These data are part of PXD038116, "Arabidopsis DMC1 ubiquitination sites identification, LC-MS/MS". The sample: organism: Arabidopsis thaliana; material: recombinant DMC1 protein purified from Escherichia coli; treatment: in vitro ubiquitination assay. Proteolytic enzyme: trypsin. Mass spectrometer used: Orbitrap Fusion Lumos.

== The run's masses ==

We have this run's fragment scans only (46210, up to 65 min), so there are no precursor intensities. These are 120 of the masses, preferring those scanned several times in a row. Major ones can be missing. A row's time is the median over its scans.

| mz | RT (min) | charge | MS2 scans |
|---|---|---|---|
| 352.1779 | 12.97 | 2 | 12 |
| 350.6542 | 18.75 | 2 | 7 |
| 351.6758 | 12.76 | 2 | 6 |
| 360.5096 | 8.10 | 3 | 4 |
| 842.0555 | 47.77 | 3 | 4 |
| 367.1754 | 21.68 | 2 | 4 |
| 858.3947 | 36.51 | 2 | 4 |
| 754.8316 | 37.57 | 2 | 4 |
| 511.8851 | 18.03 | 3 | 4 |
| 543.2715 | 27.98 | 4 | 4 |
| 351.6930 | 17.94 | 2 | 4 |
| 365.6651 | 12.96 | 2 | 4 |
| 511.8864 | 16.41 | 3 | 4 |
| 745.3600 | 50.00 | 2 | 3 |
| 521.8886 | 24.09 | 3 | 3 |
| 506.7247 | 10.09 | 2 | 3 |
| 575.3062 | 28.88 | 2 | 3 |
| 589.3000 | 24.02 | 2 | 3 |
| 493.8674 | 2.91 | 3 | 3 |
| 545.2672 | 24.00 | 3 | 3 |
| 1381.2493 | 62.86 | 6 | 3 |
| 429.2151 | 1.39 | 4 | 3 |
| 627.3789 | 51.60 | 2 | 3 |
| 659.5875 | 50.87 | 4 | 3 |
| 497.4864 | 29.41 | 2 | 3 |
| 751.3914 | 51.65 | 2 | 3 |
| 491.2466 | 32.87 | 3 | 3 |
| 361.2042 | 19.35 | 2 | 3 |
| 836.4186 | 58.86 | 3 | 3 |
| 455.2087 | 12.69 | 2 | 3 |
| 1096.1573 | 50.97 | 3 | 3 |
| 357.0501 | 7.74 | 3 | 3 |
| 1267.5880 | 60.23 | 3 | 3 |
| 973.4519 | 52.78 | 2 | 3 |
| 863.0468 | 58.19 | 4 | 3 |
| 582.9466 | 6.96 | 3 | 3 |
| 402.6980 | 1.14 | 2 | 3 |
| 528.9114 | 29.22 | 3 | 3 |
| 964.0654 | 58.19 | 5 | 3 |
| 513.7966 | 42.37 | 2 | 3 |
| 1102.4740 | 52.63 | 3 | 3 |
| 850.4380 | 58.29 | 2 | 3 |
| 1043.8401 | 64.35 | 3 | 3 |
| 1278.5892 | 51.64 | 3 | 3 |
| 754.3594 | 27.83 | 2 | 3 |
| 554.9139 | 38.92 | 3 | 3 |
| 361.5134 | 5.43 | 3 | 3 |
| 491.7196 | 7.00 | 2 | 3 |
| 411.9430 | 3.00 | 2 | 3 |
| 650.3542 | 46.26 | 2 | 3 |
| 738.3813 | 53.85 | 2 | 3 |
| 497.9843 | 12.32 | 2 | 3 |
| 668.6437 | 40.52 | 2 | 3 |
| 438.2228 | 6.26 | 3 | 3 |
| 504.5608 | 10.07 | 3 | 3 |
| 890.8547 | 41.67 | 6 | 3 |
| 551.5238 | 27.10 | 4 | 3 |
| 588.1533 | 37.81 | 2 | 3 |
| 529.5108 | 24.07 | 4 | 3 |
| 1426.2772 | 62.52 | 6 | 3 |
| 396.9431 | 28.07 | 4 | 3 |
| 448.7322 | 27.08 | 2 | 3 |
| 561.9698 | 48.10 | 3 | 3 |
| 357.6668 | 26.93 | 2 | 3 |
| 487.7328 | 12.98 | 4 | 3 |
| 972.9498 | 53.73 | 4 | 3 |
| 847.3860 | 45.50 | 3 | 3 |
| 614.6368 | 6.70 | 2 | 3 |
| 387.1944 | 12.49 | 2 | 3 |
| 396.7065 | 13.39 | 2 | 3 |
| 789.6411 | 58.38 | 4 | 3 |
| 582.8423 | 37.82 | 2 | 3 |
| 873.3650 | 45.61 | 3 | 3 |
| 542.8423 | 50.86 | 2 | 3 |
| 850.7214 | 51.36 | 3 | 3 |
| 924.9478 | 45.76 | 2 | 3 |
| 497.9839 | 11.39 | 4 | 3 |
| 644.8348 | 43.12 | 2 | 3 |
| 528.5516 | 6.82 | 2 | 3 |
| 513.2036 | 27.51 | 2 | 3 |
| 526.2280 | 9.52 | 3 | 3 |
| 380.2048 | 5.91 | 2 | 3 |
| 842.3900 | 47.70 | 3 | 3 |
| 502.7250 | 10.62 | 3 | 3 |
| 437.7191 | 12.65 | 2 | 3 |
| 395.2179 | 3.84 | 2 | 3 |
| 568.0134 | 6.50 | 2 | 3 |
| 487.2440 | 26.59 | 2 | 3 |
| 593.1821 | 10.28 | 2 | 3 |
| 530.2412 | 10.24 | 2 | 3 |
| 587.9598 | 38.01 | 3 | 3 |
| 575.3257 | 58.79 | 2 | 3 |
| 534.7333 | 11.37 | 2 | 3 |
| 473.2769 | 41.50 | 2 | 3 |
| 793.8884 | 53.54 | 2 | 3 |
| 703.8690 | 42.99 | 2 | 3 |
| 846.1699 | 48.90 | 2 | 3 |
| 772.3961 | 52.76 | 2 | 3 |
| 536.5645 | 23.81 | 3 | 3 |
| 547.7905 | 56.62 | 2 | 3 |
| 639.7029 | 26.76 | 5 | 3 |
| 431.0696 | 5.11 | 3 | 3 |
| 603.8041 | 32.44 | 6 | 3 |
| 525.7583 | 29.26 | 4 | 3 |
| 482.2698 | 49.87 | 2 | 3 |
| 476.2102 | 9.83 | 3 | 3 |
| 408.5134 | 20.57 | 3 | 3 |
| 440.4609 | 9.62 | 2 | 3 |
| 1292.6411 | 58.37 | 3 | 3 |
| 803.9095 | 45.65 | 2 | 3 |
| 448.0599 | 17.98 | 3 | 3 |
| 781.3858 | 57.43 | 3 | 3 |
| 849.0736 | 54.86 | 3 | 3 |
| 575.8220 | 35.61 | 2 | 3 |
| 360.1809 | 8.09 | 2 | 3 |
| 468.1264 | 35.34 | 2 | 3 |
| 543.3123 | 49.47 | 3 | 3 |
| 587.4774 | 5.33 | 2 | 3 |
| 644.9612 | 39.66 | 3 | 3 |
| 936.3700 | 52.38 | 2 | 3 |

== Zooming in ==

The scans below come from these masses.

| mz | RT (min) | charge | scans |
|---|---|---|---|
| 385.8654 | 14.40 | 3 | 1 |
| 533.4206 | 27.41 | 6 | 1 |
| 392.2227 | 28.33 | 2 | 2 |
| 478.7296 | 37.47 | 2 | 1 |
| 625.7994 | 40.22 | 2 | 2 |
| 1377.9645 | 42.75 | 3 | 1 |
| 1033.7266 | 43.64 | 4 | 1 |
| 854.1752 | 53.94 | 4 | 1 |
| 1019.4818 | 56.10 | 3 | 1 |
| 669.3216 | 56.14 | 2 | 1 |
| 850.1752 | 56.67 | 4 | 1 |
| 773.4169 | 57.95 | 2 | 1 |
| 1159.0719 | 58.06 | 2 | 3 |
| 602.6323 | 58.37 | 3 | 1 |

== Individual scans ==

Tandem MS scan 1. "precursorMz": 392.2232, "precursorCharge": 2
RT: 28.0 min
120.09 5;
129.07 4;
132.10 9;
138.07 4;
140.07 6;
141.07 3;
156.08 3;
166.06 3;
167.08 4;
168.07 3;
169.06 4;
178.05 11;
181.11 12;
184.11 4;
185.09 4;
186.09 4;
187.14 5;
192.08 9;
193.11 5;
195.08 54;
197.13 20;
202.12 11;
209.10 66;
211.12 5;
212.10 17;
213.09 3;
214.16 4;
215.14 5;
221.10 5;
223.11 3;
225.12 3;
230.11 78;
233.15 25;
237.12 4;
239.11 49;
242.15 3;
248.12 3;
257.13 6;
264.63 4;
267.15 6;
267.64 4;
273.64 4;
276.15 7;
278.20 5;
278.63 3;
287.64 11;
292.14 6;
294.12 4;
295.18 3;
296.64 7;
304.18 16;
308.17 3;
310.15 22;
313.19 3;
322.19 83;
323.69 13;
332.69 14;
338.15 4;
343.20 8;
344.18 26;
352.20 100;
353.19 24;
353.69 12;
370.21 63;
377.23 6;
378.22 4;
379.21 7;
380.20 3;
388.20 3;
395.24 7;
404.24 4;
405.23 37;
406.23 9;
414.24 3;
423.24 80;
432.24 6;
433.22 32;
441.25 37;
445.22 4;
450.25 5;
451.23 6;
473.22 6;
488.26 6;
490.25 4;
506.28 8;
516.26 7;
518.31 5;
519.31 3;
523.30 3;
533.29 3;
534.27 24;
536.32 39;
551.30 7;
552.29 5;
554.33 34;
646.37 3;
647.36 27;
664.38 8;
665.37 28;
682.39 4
Plausible peptides:
1. TQLAHTL, 99%
Explained peaks:
132.10: y1+
181.11: int. AH-CO
202.12: a2+
209.10: int. AH
211.12: int. HT-CO
212.10: b2-H2O+
213.09: b2-NH3+
214.16: int. QL-CO
215.14: y2-H2O+
221.10: int. HT-H2O
230.11: b2+
233.15: y2+
239.11: int. HT
242.15: int. QL
267.15: b5-H2O++
276.15: b5++
292.14: int. AHT-H2O
310.15: int. AHT
313.19: int. QLA
322.19: int. LAH
332.69: y6-H2O++
343.20: b3+
352.20: y3-H2O+
370.21: y3+
414.24: b4+
423.24: y4-H2O+
441.25: y4+
450.25: int. QLAH
523.30: a5+
533.29: b5-H2O+
534.27: b5-NH3+
536.32: y5-H2O+
551.30: b5+
554.33: y5+
664.38: y6-H2O+
665.37: y6-NH3+
682.39: y6+

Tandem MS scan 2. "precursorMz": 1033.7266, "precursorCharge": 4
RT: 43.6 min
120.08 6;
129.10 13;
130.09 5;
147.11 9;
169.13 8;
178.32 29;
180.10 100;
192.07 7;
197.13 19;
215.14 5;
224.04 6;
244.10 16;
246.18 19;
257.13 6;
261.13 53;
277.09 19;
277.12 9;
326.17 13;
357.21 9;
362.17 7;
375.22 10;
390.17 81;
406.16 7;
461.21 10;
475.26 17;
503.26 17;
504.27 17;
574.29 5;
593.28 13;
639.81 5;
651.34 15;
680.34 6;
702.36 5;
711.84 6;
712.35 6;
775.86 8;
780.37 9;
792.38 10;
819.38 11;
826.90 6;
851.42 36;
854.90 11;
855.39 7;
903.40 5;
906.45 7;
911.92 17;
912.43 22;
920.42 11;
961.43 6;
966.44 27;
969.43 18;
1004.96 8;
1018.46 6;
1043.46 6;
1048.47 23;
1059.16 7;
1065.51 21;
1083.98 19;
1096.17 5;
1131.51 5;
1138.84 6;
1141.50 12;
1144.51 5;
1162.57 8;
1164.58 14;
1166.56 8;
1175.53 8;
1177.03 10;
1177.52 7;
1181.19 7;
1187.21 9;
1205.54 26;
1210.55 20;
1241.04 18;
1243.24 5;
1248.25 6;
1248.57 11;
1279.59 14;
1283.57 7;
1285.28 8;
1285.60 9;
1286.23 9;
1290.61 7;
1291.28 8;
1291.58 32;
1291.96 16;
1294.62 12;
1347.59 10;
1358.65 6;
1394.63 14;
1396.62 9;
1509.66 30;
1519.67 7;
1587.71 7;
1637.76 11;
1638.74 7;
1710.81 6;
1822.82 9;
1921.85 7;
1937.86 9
Plausible peptides:
1. LM[Oxidation]EIAQQQHAQQQTAGADASAN[Deamidated]NAKDDDVVDAEFEEVK, 85%
2. LM[Oxidation]EIAQQQHAQQQTAGADASANN[Deamidated]AKDDDVVDAEFEEVK, 10%
The site of the modification is ambiguous.
Explained peaks under the best match:
120.08: F immonium
129.10: y1-H2O+
130.09: y1-NH3+
147.11: y1+
197.13: b2-CH4SO+
246.18: y2+
257.13: int. QQ
261.13: b2+
277.09: int. M[Oxidation]E
277.12: int. EF
326.17: y5++
357.21: y3-H2O+
362.17: a3+
375.22: y3+
390.17: b3+
406.16: int. EFE
461.21: int. M[Oxidation]EIA
475.26: a4+
503.26: b4+
504.27: y4+
574.29: b5+
651.34: y5+
702.36: b6+
711.84: b12++
712.35: b12++ isotope
775.86: b13++
780.37: y6+
819.38: y14++
851.42: y7+
854.90: y15++
903.40: y16-NH3++
911.92: y16++
912.43: y16++ isotope
966.44: y8+
969.43: y17++
1004.96: y18++
1048.47: y19++
1065.51: y9+
1083.98: y20++
1141.50: y21++
1164.58: y10+
1166.56: b10+
1177.03: y22++
1205.54: y23++
1210.55: y34+++
1241.04: y24++
1248.25: y35+++
1279.59: y11+
1291.28: y36+++
1291.58: y25++
1294.62: b11+
1394.63: y12+
1509.66: y13+
1587.71: y30++
1637.76: y14+
1822.82: y16+
1937.86: y17+

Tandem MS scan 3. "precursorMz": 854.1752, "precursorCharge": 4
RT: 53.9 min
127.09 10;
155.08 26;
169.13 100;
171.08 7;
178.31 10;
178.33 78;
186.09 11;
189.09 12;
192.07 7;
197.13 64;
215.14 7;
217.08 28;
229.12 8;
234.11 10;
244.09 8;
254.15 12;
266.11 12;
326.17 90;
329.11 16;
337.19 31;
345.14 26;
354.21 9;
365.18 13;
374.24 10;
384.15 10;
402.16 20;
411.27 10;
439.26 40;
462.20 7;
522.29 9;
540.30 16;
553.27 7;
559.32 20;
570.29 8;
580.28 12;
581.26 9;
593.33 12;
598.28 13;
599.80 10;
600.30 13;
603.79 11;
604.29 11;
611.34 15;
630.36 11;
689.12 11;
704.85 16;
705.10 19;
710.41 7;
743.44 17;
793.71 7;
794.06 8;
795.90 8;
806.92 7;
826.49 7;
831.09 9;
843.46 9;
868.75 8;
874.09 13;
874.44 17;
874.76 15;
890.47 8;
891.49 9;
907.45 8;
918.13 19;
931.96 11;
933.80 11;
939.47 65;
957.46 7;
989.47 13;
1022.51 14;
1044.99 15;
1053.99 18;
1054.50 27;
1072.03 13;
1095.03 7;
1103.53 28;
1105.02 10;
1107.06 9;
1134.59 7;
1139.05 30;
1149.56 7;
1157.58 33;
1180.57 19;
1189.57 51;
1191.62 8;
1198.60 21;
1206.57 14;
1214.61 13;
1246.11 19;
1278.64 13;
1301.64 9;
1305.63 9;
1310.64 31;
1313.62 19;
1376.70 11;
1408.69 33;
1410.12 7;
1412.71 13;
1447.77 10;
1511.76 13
Plausible peptides:
1. TDQGPVPVEITAVEDDHVVVDGNHM[Oxidation]LAGQNLK, 99%
Explained peaks:
189.09: a2+
217.08: b2+
254.15: int. GPV
326.17: int. PVE
345.14: b3+
374.24: y3+
384.15: b4-H2O+
402.16: b4+
439.26: int. PVEI
522.29: int. PVPVE
540.30: int. PVEIT
559.32: y5+
570.29: a6+
580.28: b6-H2O+
581.26: b6-NH3+
598.28: b6+
599.80: y11++
611.34: int. PVEITA
630.36: y6+
743.44: y7+
831.09: y23+++
874.09: y24+++
874.44: y16++
890.47: y8+
931.96: y17++
939.47: y26+++
989.47: y18++
1044.99: y19-H2O++
1053.99: y19++
1095.03: y20-NH3++
1103.53: y20++
1107.06: y21-CH4SO++
1139.05: y21++
1157.58: y22-CH4SO++
1180.57: y22-H2O++
1189.57: y22++
1198.60: y11+
1246.11: y23++
1278.64: y24-CH4SO++
1301.64: y24-H2O++
1310.64: y24++
1313.62: y12+
1376.70: y26-CH4SO++
1408.69: y26++
1412.71: y13+
1447.77: y14-CH4SO+
1511.76: y14+

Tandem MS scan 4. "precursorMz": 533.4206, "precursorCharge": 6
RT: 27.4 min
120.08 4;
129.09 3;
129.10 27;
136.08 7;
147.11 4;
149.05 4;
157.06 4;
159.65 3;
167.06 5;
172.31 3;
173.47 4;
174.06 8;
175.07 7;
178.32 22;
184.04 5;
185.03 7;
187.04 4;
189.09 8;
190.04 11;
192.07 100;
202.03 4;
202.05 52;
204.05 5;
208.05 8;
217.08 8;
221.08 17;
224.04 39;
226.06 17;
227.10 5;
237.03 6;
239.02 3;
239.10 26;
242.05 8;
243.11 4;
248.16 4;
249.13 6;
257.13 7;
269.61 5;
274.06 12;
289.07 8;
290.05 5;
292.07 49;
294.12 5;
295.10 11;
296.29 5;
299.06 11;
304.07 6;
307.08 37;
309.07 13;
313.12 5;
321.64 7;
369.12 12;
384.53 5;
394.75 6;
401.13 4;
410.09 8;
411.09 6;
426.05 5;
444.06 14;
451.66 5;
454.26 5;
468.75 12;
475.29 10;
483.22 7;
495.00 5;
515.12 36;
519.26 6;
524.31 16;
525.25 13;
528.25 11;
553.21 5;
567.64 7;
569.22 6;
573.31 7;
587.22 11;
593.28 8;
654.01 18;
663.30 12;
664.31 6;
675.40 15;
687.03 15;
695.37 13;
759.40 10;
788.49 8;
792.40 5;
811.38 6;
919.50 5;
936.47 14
Plausible peptides: unidentified

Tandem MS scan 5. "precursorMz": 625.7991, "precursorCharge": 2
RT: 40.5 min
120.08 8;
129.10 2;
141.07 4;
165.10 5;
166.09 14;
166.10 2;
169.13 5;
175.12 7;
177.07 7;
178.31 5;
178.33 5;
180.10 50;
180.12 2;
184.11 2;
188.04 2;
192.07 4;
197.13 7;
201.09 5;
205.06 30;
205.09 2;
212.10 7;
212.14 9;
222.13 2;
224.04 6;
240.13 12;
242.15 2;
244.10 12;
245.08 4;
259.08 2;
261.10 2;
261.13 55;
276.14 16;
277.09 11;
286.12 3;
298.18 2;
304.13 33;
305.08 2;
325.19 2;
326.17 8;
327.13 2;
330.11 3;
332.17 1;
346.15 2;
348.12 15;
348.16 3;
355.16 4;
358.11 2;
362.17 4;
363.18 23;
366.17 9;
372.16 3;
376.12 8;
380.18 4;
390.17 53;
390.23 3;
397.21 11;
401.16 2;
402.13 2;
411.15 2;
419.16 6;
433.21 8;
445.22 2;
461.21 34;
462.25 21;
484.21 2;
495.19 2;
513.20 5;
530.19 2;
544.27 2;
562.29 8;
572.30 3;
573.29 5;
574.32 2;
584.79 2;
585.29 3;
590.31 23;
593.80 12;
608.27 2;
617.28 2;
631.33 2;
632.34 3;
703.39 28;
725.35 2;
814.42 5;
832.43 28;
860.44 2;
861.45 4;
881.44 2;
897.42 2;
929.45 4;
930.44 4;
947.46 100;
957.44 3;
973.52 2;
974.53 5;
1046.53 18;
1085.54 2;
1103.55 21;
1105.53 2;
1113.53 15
Plausible peptides:
1. M[Oxidation]GVDELQVGMR, 99%
Explained peaks:
141.07: b2-CH4SO+
175.12: y1+
177.07: a2+
205.06: b2+
240.13: b3-CH4SO+
242.15: int. LQ
245.08: int. DE
276.14: a3+
286.12: b3-H2O+
304.13: b3+
346.15: y3-NH3+
355.16: b4-CH4SO+
363.18: y3+
419.16: b4+
445.22: y4-NH3+
462.25: y4+
484.21: b5-CH4SO+
530.19: b5-H2O+
573.29: y5-NH3+
590.31: y5+
593.80: precursor-CH4SO++
617.28: precursor-NH3++
703.39: y6+
725.35: b7-CH4SO+
814.42: y7-H2O+
832.43: y7+
881.44: b9-CH4SO+
929.45: y8-H2O+
930.44: y8-NH3+
947.46: y8+
1046.53: y9+
1085.54: y10-H2O+
1103.55: y10+

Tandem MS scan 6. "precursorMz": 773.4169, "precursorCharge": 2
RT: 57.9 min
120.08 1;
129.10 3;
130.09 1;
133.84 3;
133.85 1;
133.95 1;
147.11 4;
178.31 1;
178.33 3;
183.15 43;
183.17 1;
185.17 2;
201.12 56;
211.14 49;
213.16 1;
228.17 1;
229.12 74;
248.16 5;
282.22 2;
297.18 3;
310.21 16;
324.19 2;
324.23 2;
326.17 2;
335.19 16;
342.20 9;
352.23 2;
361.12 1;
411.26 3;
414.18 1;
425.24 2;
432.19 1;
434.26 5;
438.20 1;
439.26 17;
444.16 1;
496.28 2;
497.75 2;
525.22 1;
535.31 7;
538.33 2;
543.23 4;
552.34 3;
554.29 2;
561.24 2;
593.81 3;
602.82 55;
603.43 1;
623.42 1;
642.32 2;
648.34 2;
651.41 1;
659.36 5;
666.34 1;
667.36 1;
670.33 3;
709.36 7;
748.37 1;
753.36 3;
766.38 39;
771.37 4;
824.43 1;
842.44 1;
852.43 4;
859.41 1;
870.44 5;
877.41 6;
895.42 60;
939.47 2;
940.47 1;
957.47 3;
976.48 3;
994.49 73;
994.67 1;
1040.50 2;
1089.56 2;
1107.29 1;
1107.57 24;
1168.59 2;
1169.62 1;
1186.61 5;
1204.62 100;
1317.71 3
Plausible peptides:
1. DLLPLVEGC[Propionamide]TVSTK, 99%
Explained peaks:
129.10: y1-H2O+
130.09: y1-NH3+
147.11: y1+
183.15: int. LP-CO
185.17: int. LV-CO
201.12: a2+
211.14: int. LP
213.16: int. LV
229.12: b2+
248.16: y2+
310.21: int. PLV
324.19: b3-H2O+
324.23: int. LLP
335.19: y3+
342.20: b3+
361.12: int. EGC[Propionamide]
411.26: a4+
432.19: int. GC[Propionamide]TV
434.26: y4+
439.26: b4+
496.28: int. PLVEG
497.75: y9++
535.31: y5+
552.34: b5+
554.29: y10++
593.81: y11-H2O++
602.82: y11++
623.42: a6+
651.41: b6+
659.36: y12++
670.33: int. PLVEGC[Propionamide]
709.36: y6+
748.37: y7-H2O+
766.38: y7+
877.41: y8-H2O+
895.42: y8+
976.48: y9-H2O+
994.49: y9+
1089.56: y10-H2O+
1107.57: y10+
1186.61: y11-H2O+
1204.62: y11+
1317.71: y12+

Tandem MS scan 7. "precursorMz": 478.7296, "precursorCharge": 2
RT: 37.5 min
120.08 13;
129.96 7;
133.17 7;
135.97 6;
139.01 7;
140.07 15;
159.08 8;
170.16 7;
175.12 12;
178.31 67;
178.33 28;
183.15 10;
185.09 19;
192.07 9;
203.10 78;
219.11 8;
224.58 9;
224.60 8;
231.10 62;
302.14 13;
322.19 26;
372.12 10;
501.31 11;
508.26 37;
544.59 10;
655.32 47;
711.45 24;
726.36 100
Plausible peptides:
1. TEAFGEFR, 99%
Explained peaks:
120.08: F immonium
175.12: y1+
203.10: a2+
219.11: int. AF
231.10: b2+
302.14: b3+
322.19: y2+
508.26: y4+
655.32: y5+
726.36: y6+

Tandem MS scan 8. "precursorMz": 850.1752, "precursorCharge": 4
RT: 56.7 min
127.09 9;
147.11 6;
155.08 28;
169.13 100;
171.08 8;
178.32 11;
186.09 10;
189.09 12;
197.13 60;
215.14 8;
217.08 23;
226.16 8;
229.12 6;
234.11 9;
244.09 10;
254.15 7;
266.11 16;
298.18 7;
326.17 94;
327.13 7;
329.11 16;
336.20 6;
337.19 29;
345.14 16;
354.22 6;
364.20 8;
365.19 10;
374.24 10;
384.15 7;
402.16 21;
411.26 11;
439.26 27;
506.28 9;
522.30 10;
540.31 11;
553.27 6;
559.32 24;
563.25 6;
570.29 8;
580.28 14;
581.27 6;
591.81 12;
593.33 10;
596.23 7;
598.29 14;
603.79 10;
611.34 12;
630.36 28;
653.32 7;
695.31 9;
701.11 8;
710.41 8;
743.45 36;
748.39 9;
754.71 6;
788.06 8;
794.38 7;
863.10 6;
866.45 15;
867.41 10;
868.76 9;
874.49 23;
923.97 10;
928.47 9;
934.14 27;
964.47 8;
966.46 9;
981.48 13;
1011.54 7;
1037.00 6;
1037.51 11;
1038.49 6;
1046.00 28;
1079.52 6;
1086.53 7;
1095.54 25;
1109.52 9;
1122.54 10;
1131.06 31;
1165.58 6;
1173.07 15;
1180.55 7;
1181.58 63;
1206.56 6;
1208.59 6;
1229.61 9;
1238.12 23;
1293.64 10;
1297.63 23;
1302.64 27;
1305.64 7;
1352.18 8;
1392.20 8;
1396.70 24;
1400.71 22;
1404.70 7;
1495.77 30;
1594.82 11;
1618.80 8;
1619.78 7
Compared with scan 3, the neutral mass is about 16.00 Da lighter. Shared peaks include that scan's b2+, b3+, b4+, b6+, y3+, y5+, y6+ and y7+. Shifted by that mass, divided by the ion's charge: scan 3's y8+ to 874.49, y11++ to 591.81, y12+ to 1297.63, y13+ to 1396.70, y14+ to 1495.77.
Plausible peptides:
1. TDQGPVPVEITAVEDDHVVVDGNHMLAGQNLK, 99%
Explained peaks:
127.09: int. GP-CO
147.11: y1+
155.08: int. GP
169.13: int. PV-CO
186.09: int. QG
189.09: a2+
197.13: int. PV
215.14: int. IT
217.08: b2+
229.12: int. VE
244.09: int. DQ
254.15: int. GPV
326.17: int. PVE
327.13: b3-H2O+
336.20: int. HVV
345.14: b3+
374.24: y3+
384.15: b4-H2O+
402.16: b4+
439.26: int. PVEI
506.28: y9++
522.30: int. PVPVE
540.31: int. PVEIT
559.32: y5+
570.29: a6+
580.28: b6-H2O+
591.81: y11++
598.29: b6+
611.34: int. PVEITA
630.36: y6+
743.45: y7+
748.39: y14++
788.06: y22+++
868.76: y24+++
874.49: y8+
923.97: y17++
934.14: y26+++
981.48: y18++
1011.54: y9+
1037.00: y19-H2O++
1037.51: y19-H2O++ isotope
1046.00: y19++
1086.53: y20-H2O++
1095.54: y20++
1122.54: y21-NH3++
1131.06: y21++
1165.58: y11-NH3+
1173.07: y22-NH3++
1181.58: y22++
1229.61: y23-NH3++
1238.12: y23++
1293.64: y24-H2O++
1297.63: y12+
1302.64: y24++
1352.18: y25++
1392.20: y26-NH3++
1396.70: y13+
1400.71: y26++
1495.77: y14+

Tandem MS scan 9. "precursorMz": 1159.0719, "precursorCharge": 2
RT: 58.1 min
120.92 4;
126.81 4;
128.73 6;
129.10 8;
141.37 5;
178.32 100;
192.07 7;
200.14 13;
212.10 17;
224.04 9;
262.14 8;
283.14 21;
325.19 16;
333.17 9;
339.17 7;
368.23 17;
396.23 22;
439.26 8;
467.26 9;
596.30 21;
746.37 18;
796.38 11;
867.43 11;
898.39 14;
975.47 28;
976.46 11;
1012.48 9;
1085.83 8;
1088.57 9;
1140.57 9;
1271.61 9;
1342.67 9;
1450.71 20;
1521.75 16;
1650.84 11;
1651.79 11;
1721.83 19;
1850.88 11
Plausible peptides:
1. APNLAEAEASFQITQGGIADAKD, 99%
Explained peaks:
200.14: int. AK
212.10: int. PN
262.14: y2+
283.14: b3+
325.19: int. PNL
333.17: y3+
368.23: a4+
396.23: b4+
439.26: a5+
467.26: b5+
596.30: b6+
746.37: y8+
796.38: b8+
867.43: b9+
975.47: y10+
1088.57: y11+
1342.67: b13+
1450.71: y14+
1521.75: y15+
1721.83: y17+
1850.88: y18+

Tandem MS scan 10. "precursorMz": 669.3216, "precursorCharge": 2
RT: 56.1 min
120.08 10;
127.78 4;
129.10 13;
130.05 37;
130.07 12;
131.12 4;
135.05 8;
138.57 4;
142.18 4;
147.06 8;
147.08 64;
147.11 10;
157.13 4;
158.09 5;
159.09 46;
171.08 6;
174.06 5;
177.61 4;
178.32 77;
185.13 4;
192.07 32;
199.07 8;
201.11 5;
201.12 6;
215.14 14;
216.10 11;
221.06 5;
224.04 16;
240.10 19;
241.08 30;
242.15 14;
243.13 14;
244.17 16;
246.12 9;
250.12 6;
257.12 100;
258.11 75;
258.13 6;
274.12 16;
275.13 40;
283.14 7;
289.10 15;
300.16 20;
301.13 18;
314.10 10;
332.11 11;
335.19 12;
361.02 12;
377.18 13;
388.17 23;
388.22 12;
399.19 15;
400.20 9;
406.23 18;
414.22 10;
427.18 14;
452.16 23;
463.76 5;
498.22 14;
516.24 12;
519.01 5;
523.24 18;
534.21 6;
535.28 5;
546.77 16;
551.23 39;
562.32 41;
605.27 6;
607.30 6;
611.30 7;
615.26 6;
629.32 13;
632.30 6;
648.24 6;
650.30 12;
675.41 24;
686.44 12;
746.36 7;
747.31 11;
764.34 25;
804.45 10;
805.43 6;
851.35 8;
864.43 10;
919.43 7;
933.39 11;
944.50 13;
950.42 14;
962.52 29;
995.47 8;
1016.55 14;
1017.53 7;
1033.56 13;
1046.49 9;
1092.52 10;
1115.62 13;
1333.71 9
Plausible peptides:
1. VC[Propionamide]NYVNWIQQ, 99%
Explained peaks:
130.05: y1-NH3+
147.08: y1+
159.09: W immonium
246.12: a2+
257.12: y2-H2O+
258.11: y2-NH3+
274.12: b2+
275.13: y2+
377.18: int. NYV
388.17: b3+
388.22: y3+
400.20: int. VNW
414.22: int. NWI
452.16: int. C[Propionamide]NY
523.24: a4+
534.21: b4-NH3+
551.23: b4+
650.30: b5+
747.31: b6-NH3+
764.34: b6+
933.39: b7-NH3+
950.42: b7+
1046.49: b8-NH3+

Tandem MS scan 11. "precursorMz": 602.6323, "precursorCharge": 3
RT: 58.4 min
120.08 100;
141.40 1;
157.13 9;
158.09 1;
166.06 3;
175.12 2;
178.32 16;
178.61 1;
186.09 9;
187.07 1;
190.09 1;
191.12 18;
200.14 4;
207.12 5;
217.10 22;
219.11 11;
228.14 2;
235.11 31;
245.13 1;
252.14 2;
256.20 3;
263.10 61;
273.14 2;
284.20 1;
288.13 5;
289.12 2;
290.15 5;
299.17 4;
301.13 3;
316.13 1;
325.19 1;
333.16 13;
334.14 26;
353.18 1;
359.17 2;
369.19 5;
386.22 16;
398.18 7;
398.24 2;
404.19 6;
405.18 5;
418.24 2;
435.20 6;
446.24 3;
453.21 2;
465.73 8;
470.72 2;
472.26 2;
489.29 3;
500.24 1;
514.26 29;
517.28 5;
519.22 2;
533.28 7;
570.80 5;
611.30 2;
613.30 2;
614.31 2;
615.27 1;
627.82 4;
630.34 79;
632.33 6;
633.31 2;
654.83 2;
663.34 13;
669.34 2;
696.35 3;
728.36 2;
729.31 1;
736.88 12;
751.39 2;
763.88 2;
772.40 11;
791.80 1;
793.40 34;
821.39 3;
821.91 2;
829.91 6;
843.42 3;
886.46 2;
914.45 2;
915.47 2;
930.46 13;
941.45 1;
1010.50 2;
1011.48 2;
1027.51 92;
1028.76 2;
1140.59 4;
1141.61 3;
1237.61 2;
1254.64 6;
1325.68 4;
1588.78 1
Plausible peptides:
1. FDAFANLPHYPFPGGR, 99%
Explained peaks:
120.08: F immonium
158.09: y1-NH3+
175.12: y1+
186.09: int. AN
187.07: int. DA
191.12: int. AF-CO
200.14: int. NL-CO
219.11: int. AF
228.14: int. NL
235.11: a2+
263.10: b2+
273.14: int. HY-CO
290.15: int. AFA
299.17: int. ANL
301.13: int. HY
316.13: b3-H2O+
333.16: int. FAN
334.14: b3+
359.17: int. FPGG
369.19: y4-NH3+
386.22: y4+
398.18: int. PHY
404.19: int. AFAN
405.18: int. DAFA
446.24: int. FANL
465.73: y8++
514.26: y9++
533.28: y5+
570.80: y10++
627.82: y11++
630.34: y6+
654.83: y12-NH3++
663.34: y12++
728.36: y13-NH3++
736.88: y13++
763.88: y14-NH3++
772.40: y14++
793.40: y7+
821.39: y15-NH3++
829.91: y15++
930.46: y8+
1010.50: y9-NH3+
1027.51: y9+
1237.61: y11-NH3+
1254.64: y11+
1325.68: y12+

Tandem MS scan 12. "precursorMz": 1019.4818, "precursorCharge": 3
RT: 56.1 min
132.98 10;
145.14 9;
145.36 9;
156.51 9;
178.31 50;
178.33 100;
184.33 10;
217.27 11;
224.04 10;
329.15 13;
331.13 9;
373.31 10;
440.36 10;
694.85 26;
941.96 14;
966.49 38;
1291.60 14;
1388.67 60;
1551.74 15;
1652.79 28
Plausible peptides:
1. AEQAGDNLSC[Propionamide]IMVTYPSTHGVYEETIR as its M+1 isotope, 60%
2. something unlisted, 40%
Explained peaks:
329.15: b3+
694.85: y12++
941.96: y16++
966.49: y8+
1291.60: y22-NH3++
1388.67: y12+
1551.74: y13+
1652.79: y14+

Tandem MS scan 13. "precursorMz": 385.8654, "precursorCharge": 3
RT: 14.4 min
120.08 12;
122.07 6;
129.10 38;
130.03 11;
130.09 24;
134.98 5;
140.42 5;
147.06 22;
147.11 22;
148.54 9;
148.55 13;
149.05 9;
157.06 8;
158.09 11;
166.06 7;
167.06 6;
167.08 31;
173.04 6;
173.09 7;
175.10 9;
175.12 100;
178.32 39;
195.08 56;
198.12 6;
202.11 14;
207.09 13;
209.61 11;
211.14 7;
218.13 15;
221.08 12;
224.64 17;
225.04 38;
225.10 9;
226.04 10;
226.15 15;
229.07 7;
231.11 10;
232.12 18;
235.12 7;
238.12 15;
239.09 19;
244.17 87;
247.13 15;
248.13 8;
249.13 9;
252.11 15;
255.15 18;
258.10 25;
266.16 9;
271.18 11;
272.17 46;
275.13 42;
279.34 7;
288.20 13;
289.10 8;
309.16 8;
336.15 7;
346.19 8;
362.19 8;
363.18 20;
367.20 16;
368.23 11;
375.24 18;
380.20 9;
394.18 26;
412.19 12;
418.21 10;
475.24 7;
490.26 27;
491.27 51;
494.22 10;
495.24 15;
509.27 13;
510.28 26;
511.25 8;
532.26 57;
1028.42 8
Plausible peptides:
1. KHNMLGGC[Propionamide]PK, 99%
Explained peaks:
129.10: y1-H2O+
130.09: y1-NH3+
147.11: y1+
226.15: y2-H2O+
238.12: y4++
244.17: y2+
249.13: b2-NH3+
266.16: b2+
289.10: int. GGC[Propionamide]
362.19: b3-H2O+
363.18: b3-NH3+
380.20: b3+
418.21: y3+
475.24: y4+
494.22: b4-NH3+
511.25: b4+
532.26: y5+

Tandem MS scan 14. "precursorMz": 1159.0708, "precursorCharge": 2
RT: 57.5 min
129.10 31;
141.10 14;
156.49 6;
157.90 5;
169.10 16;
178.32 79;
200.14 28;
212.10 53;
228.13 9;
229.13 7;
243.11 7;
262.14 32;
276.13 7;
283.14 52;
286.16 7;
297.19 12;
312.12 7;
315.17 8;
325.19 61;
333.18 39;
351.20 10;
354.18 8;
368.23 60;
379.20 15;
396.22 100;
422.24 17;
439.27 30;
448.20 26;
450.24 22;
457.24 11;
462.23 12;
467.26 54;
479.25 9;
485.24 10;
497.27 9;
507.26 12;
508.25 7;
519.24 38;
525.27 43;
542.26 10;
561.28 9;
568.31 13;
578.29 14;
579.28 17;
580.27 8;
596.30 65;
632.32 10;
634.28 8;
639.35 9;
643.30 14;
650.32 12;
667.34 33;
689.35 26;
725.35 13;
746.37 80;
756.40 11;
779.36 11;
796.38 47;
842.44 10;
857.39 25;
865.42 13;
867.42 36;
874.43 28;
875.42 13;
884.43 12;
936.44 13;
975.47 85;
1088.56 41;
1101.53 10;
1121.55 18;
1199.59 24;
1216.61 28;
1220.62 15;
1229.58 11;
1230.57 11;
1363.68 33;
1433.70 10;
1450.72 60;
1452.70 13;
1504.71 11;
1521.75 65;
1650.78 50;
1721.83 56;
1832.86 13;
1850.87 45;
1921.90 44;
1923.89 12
Same precursor as scan 9. Shared peaks include scan 9's y3+, y8+, y10+, y11+, y14+, y15+, y17+ and y18+.
Plausible peptides:
1. APNLAEAEASFQITQGGIADAKD, 99%
Explained peaks:
141.10: a2+
169.10: b2+
200.14: int. AK
212.10: int. PN
228.13: int. NL
262.14: y2+
276.13: int. FQ
283.14: b3+
315.17: y3-H2O+
325.19: int. PNL
333.18: y3+
368.23: a4+
379.20: b4-NH3+
396.22: b4+
439.27: a5+
448.20: y4+
450.24: b5-NH3+
467.26: b5+
519.24: y5+
525.27: int. PNLAE
568.31: a6+
578.29: b6-H2O+
579.28: b6-NH3+
596.30: b6+
632.32: y6+
667.34: b7+
689.35: y7+
746.37: y8+
779.36: b8-NH3+
796.38: b8+
857.39: y9-NH3+
867.42: b9+
874.43: y9+
936.44: b10-H2O+
975.47: y10+
1088.56: y11+
1101.53: b11+
1199.59: y12-NH3+
1216.61: y12+
1229.58: b12+
1363.68: y13+
1433.70: y14-NH3+
1450.72: y14+
1504.71: y15-NH3+
1521.75: y15+
1650.78: y16+
1721.83: y17+
1832.86: y18-H2O+
1850.87: y18+
1921.90: y19+

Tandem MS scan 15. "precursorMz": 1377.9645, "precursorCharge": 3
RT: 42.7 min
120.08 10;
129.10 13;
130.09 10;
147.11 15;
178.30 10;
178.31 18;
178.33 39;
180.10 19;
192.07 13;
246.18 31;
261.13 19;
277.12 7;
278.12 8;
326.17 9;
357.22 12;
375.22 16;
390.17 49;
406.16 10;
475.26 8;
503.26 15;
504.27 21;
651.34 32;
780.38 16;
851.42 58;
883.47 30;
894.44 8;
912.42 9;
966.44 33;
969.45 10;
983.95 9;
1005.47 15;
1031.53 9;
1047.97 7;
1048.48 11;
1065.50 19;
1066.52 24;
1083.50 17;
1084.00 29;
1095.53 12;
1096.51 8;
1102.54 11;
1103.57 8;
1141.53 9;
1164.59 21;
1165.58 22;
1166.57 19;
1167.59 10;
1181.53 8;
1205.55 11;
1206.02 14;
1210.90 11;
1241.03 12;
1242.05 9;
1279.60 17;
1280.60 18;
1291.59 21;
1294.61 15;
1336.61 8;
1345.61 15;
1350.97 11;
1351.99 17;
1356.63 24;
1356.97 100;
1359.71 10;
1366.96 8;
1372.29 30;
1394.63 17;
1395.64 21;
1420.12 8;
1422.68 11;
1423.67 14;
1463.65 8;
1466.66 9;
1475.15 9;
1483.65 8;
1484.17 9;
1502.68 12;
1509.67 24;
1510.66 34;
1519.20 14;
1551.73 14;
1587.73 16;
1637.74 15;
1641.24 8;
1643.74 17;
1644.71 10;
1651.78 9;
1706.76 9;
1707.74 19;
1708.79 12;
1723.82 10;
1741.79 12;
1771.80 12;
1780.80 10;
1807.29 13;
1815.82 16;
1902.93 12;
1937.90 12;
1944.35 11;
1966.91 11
Plausible peptides:
1. LM[Oxidation]EIAQQQHAQQ[Deamidated]QTAGADASANNAKDDDVVDAEFEEVK, 45%
2. LM[Oxidation]EIAQQQHAQQQ[Deamidated]TAGADASANNAKDDDVVDAEFEEVK, 45%
The site of the modification is ambiguous.
Explained peaks under the best match:
120.08: F immonium
129.10: y1-H2O+
130.09: y1-NH3+
147.11: y1+
246.18: y2+
261.13: b2+
277.12: int. EF
326.17: y5++
357.22: y3-H2O+
375.22: y3+
390.17: b3+
406.16: int. EFE
475.26: a4+
503.26: b4+
504.27: y4+
651.34: y5+
780.38: y6+
851.42: y7+
966.44: y8+
983.95: b18++
1031.53: b9-CH4SO+
1047.97: y19++
1048.48: y9-NH3+
1065.50: y9+
1066.52: y9+ isotope
1083.50: y20++
1084.00: y20++ isotope
1095.53: b9+
1164.59: y10+
1166.57: b10+
1279.60: y11+
1280.60: y11+ isotope
1294.61: b11+
1356.63: precursor-CH4SO+++
1356.97: precursor-CH4SO+++ isotope
1372.29: precursor-NH3+++
1394.63: y12+
1395.64: y12+ isotope
1423.67: b12+
1475.15: y28-NH3++
1483.65: y28++
1509.67: y13+
1510.66: y29-NH3++
1519.20: y29++
1551.73: b13+
1587.73: y30++
1637.74: y14+
1641.24: b31++
1706.76: b15-NH3+
1708.79: y15+
1723.82: b15+
1780.80: b16+
1966.91: b18+

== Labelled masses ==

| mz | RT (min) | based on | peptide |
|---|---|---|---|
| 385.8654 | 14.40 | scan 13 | KHNMLGGC[Propionamide]PK |
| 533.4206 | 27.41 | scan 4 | no label |
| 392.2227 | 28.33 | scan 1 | TQLAHTL |
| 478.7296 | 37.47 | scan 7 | TEAFGEFR |
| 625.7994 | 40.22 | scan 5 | M[Oxidation]GVDELQVGMR |
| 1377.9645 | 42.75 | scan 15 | LM[Oxidation]EIAQQQHAQQ[Deamidated]QTAGADASANNAKDDDVVDAEFEEVK (site uncertain) |
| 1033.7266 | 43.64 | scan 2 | LM[Oxidation]EIAQQQHAQQQTAGADASAN[Deamidated]NAKDDDVVDAEFEEVK (site uncertain) |
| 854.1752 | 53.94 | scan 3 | TDQGPVPVEITAVEDDHVVVDGNHM[Oxidation]LAGQNLK |
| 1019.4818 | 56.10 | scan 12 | AEQAGDNLSC[Propionamide]IMVTYPSTHGVYEETIR as its M+1 isotope (uncertain) |
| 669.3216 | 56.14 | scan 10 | VC[Propionamide]NYVNWIQQ |
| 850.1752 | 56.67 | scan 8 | TDQGPVPVEITAVEDDHVVVDGNHMLAGQNLK |
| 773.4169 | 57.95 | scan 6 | DLLPLVEGC[Propionamide]TVSTK |
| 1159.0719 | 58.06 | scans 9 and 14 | APNLAEAEASFQITQGGIADAKD |
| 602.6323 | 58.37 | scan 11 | FDAFANLPHYPFPGGR |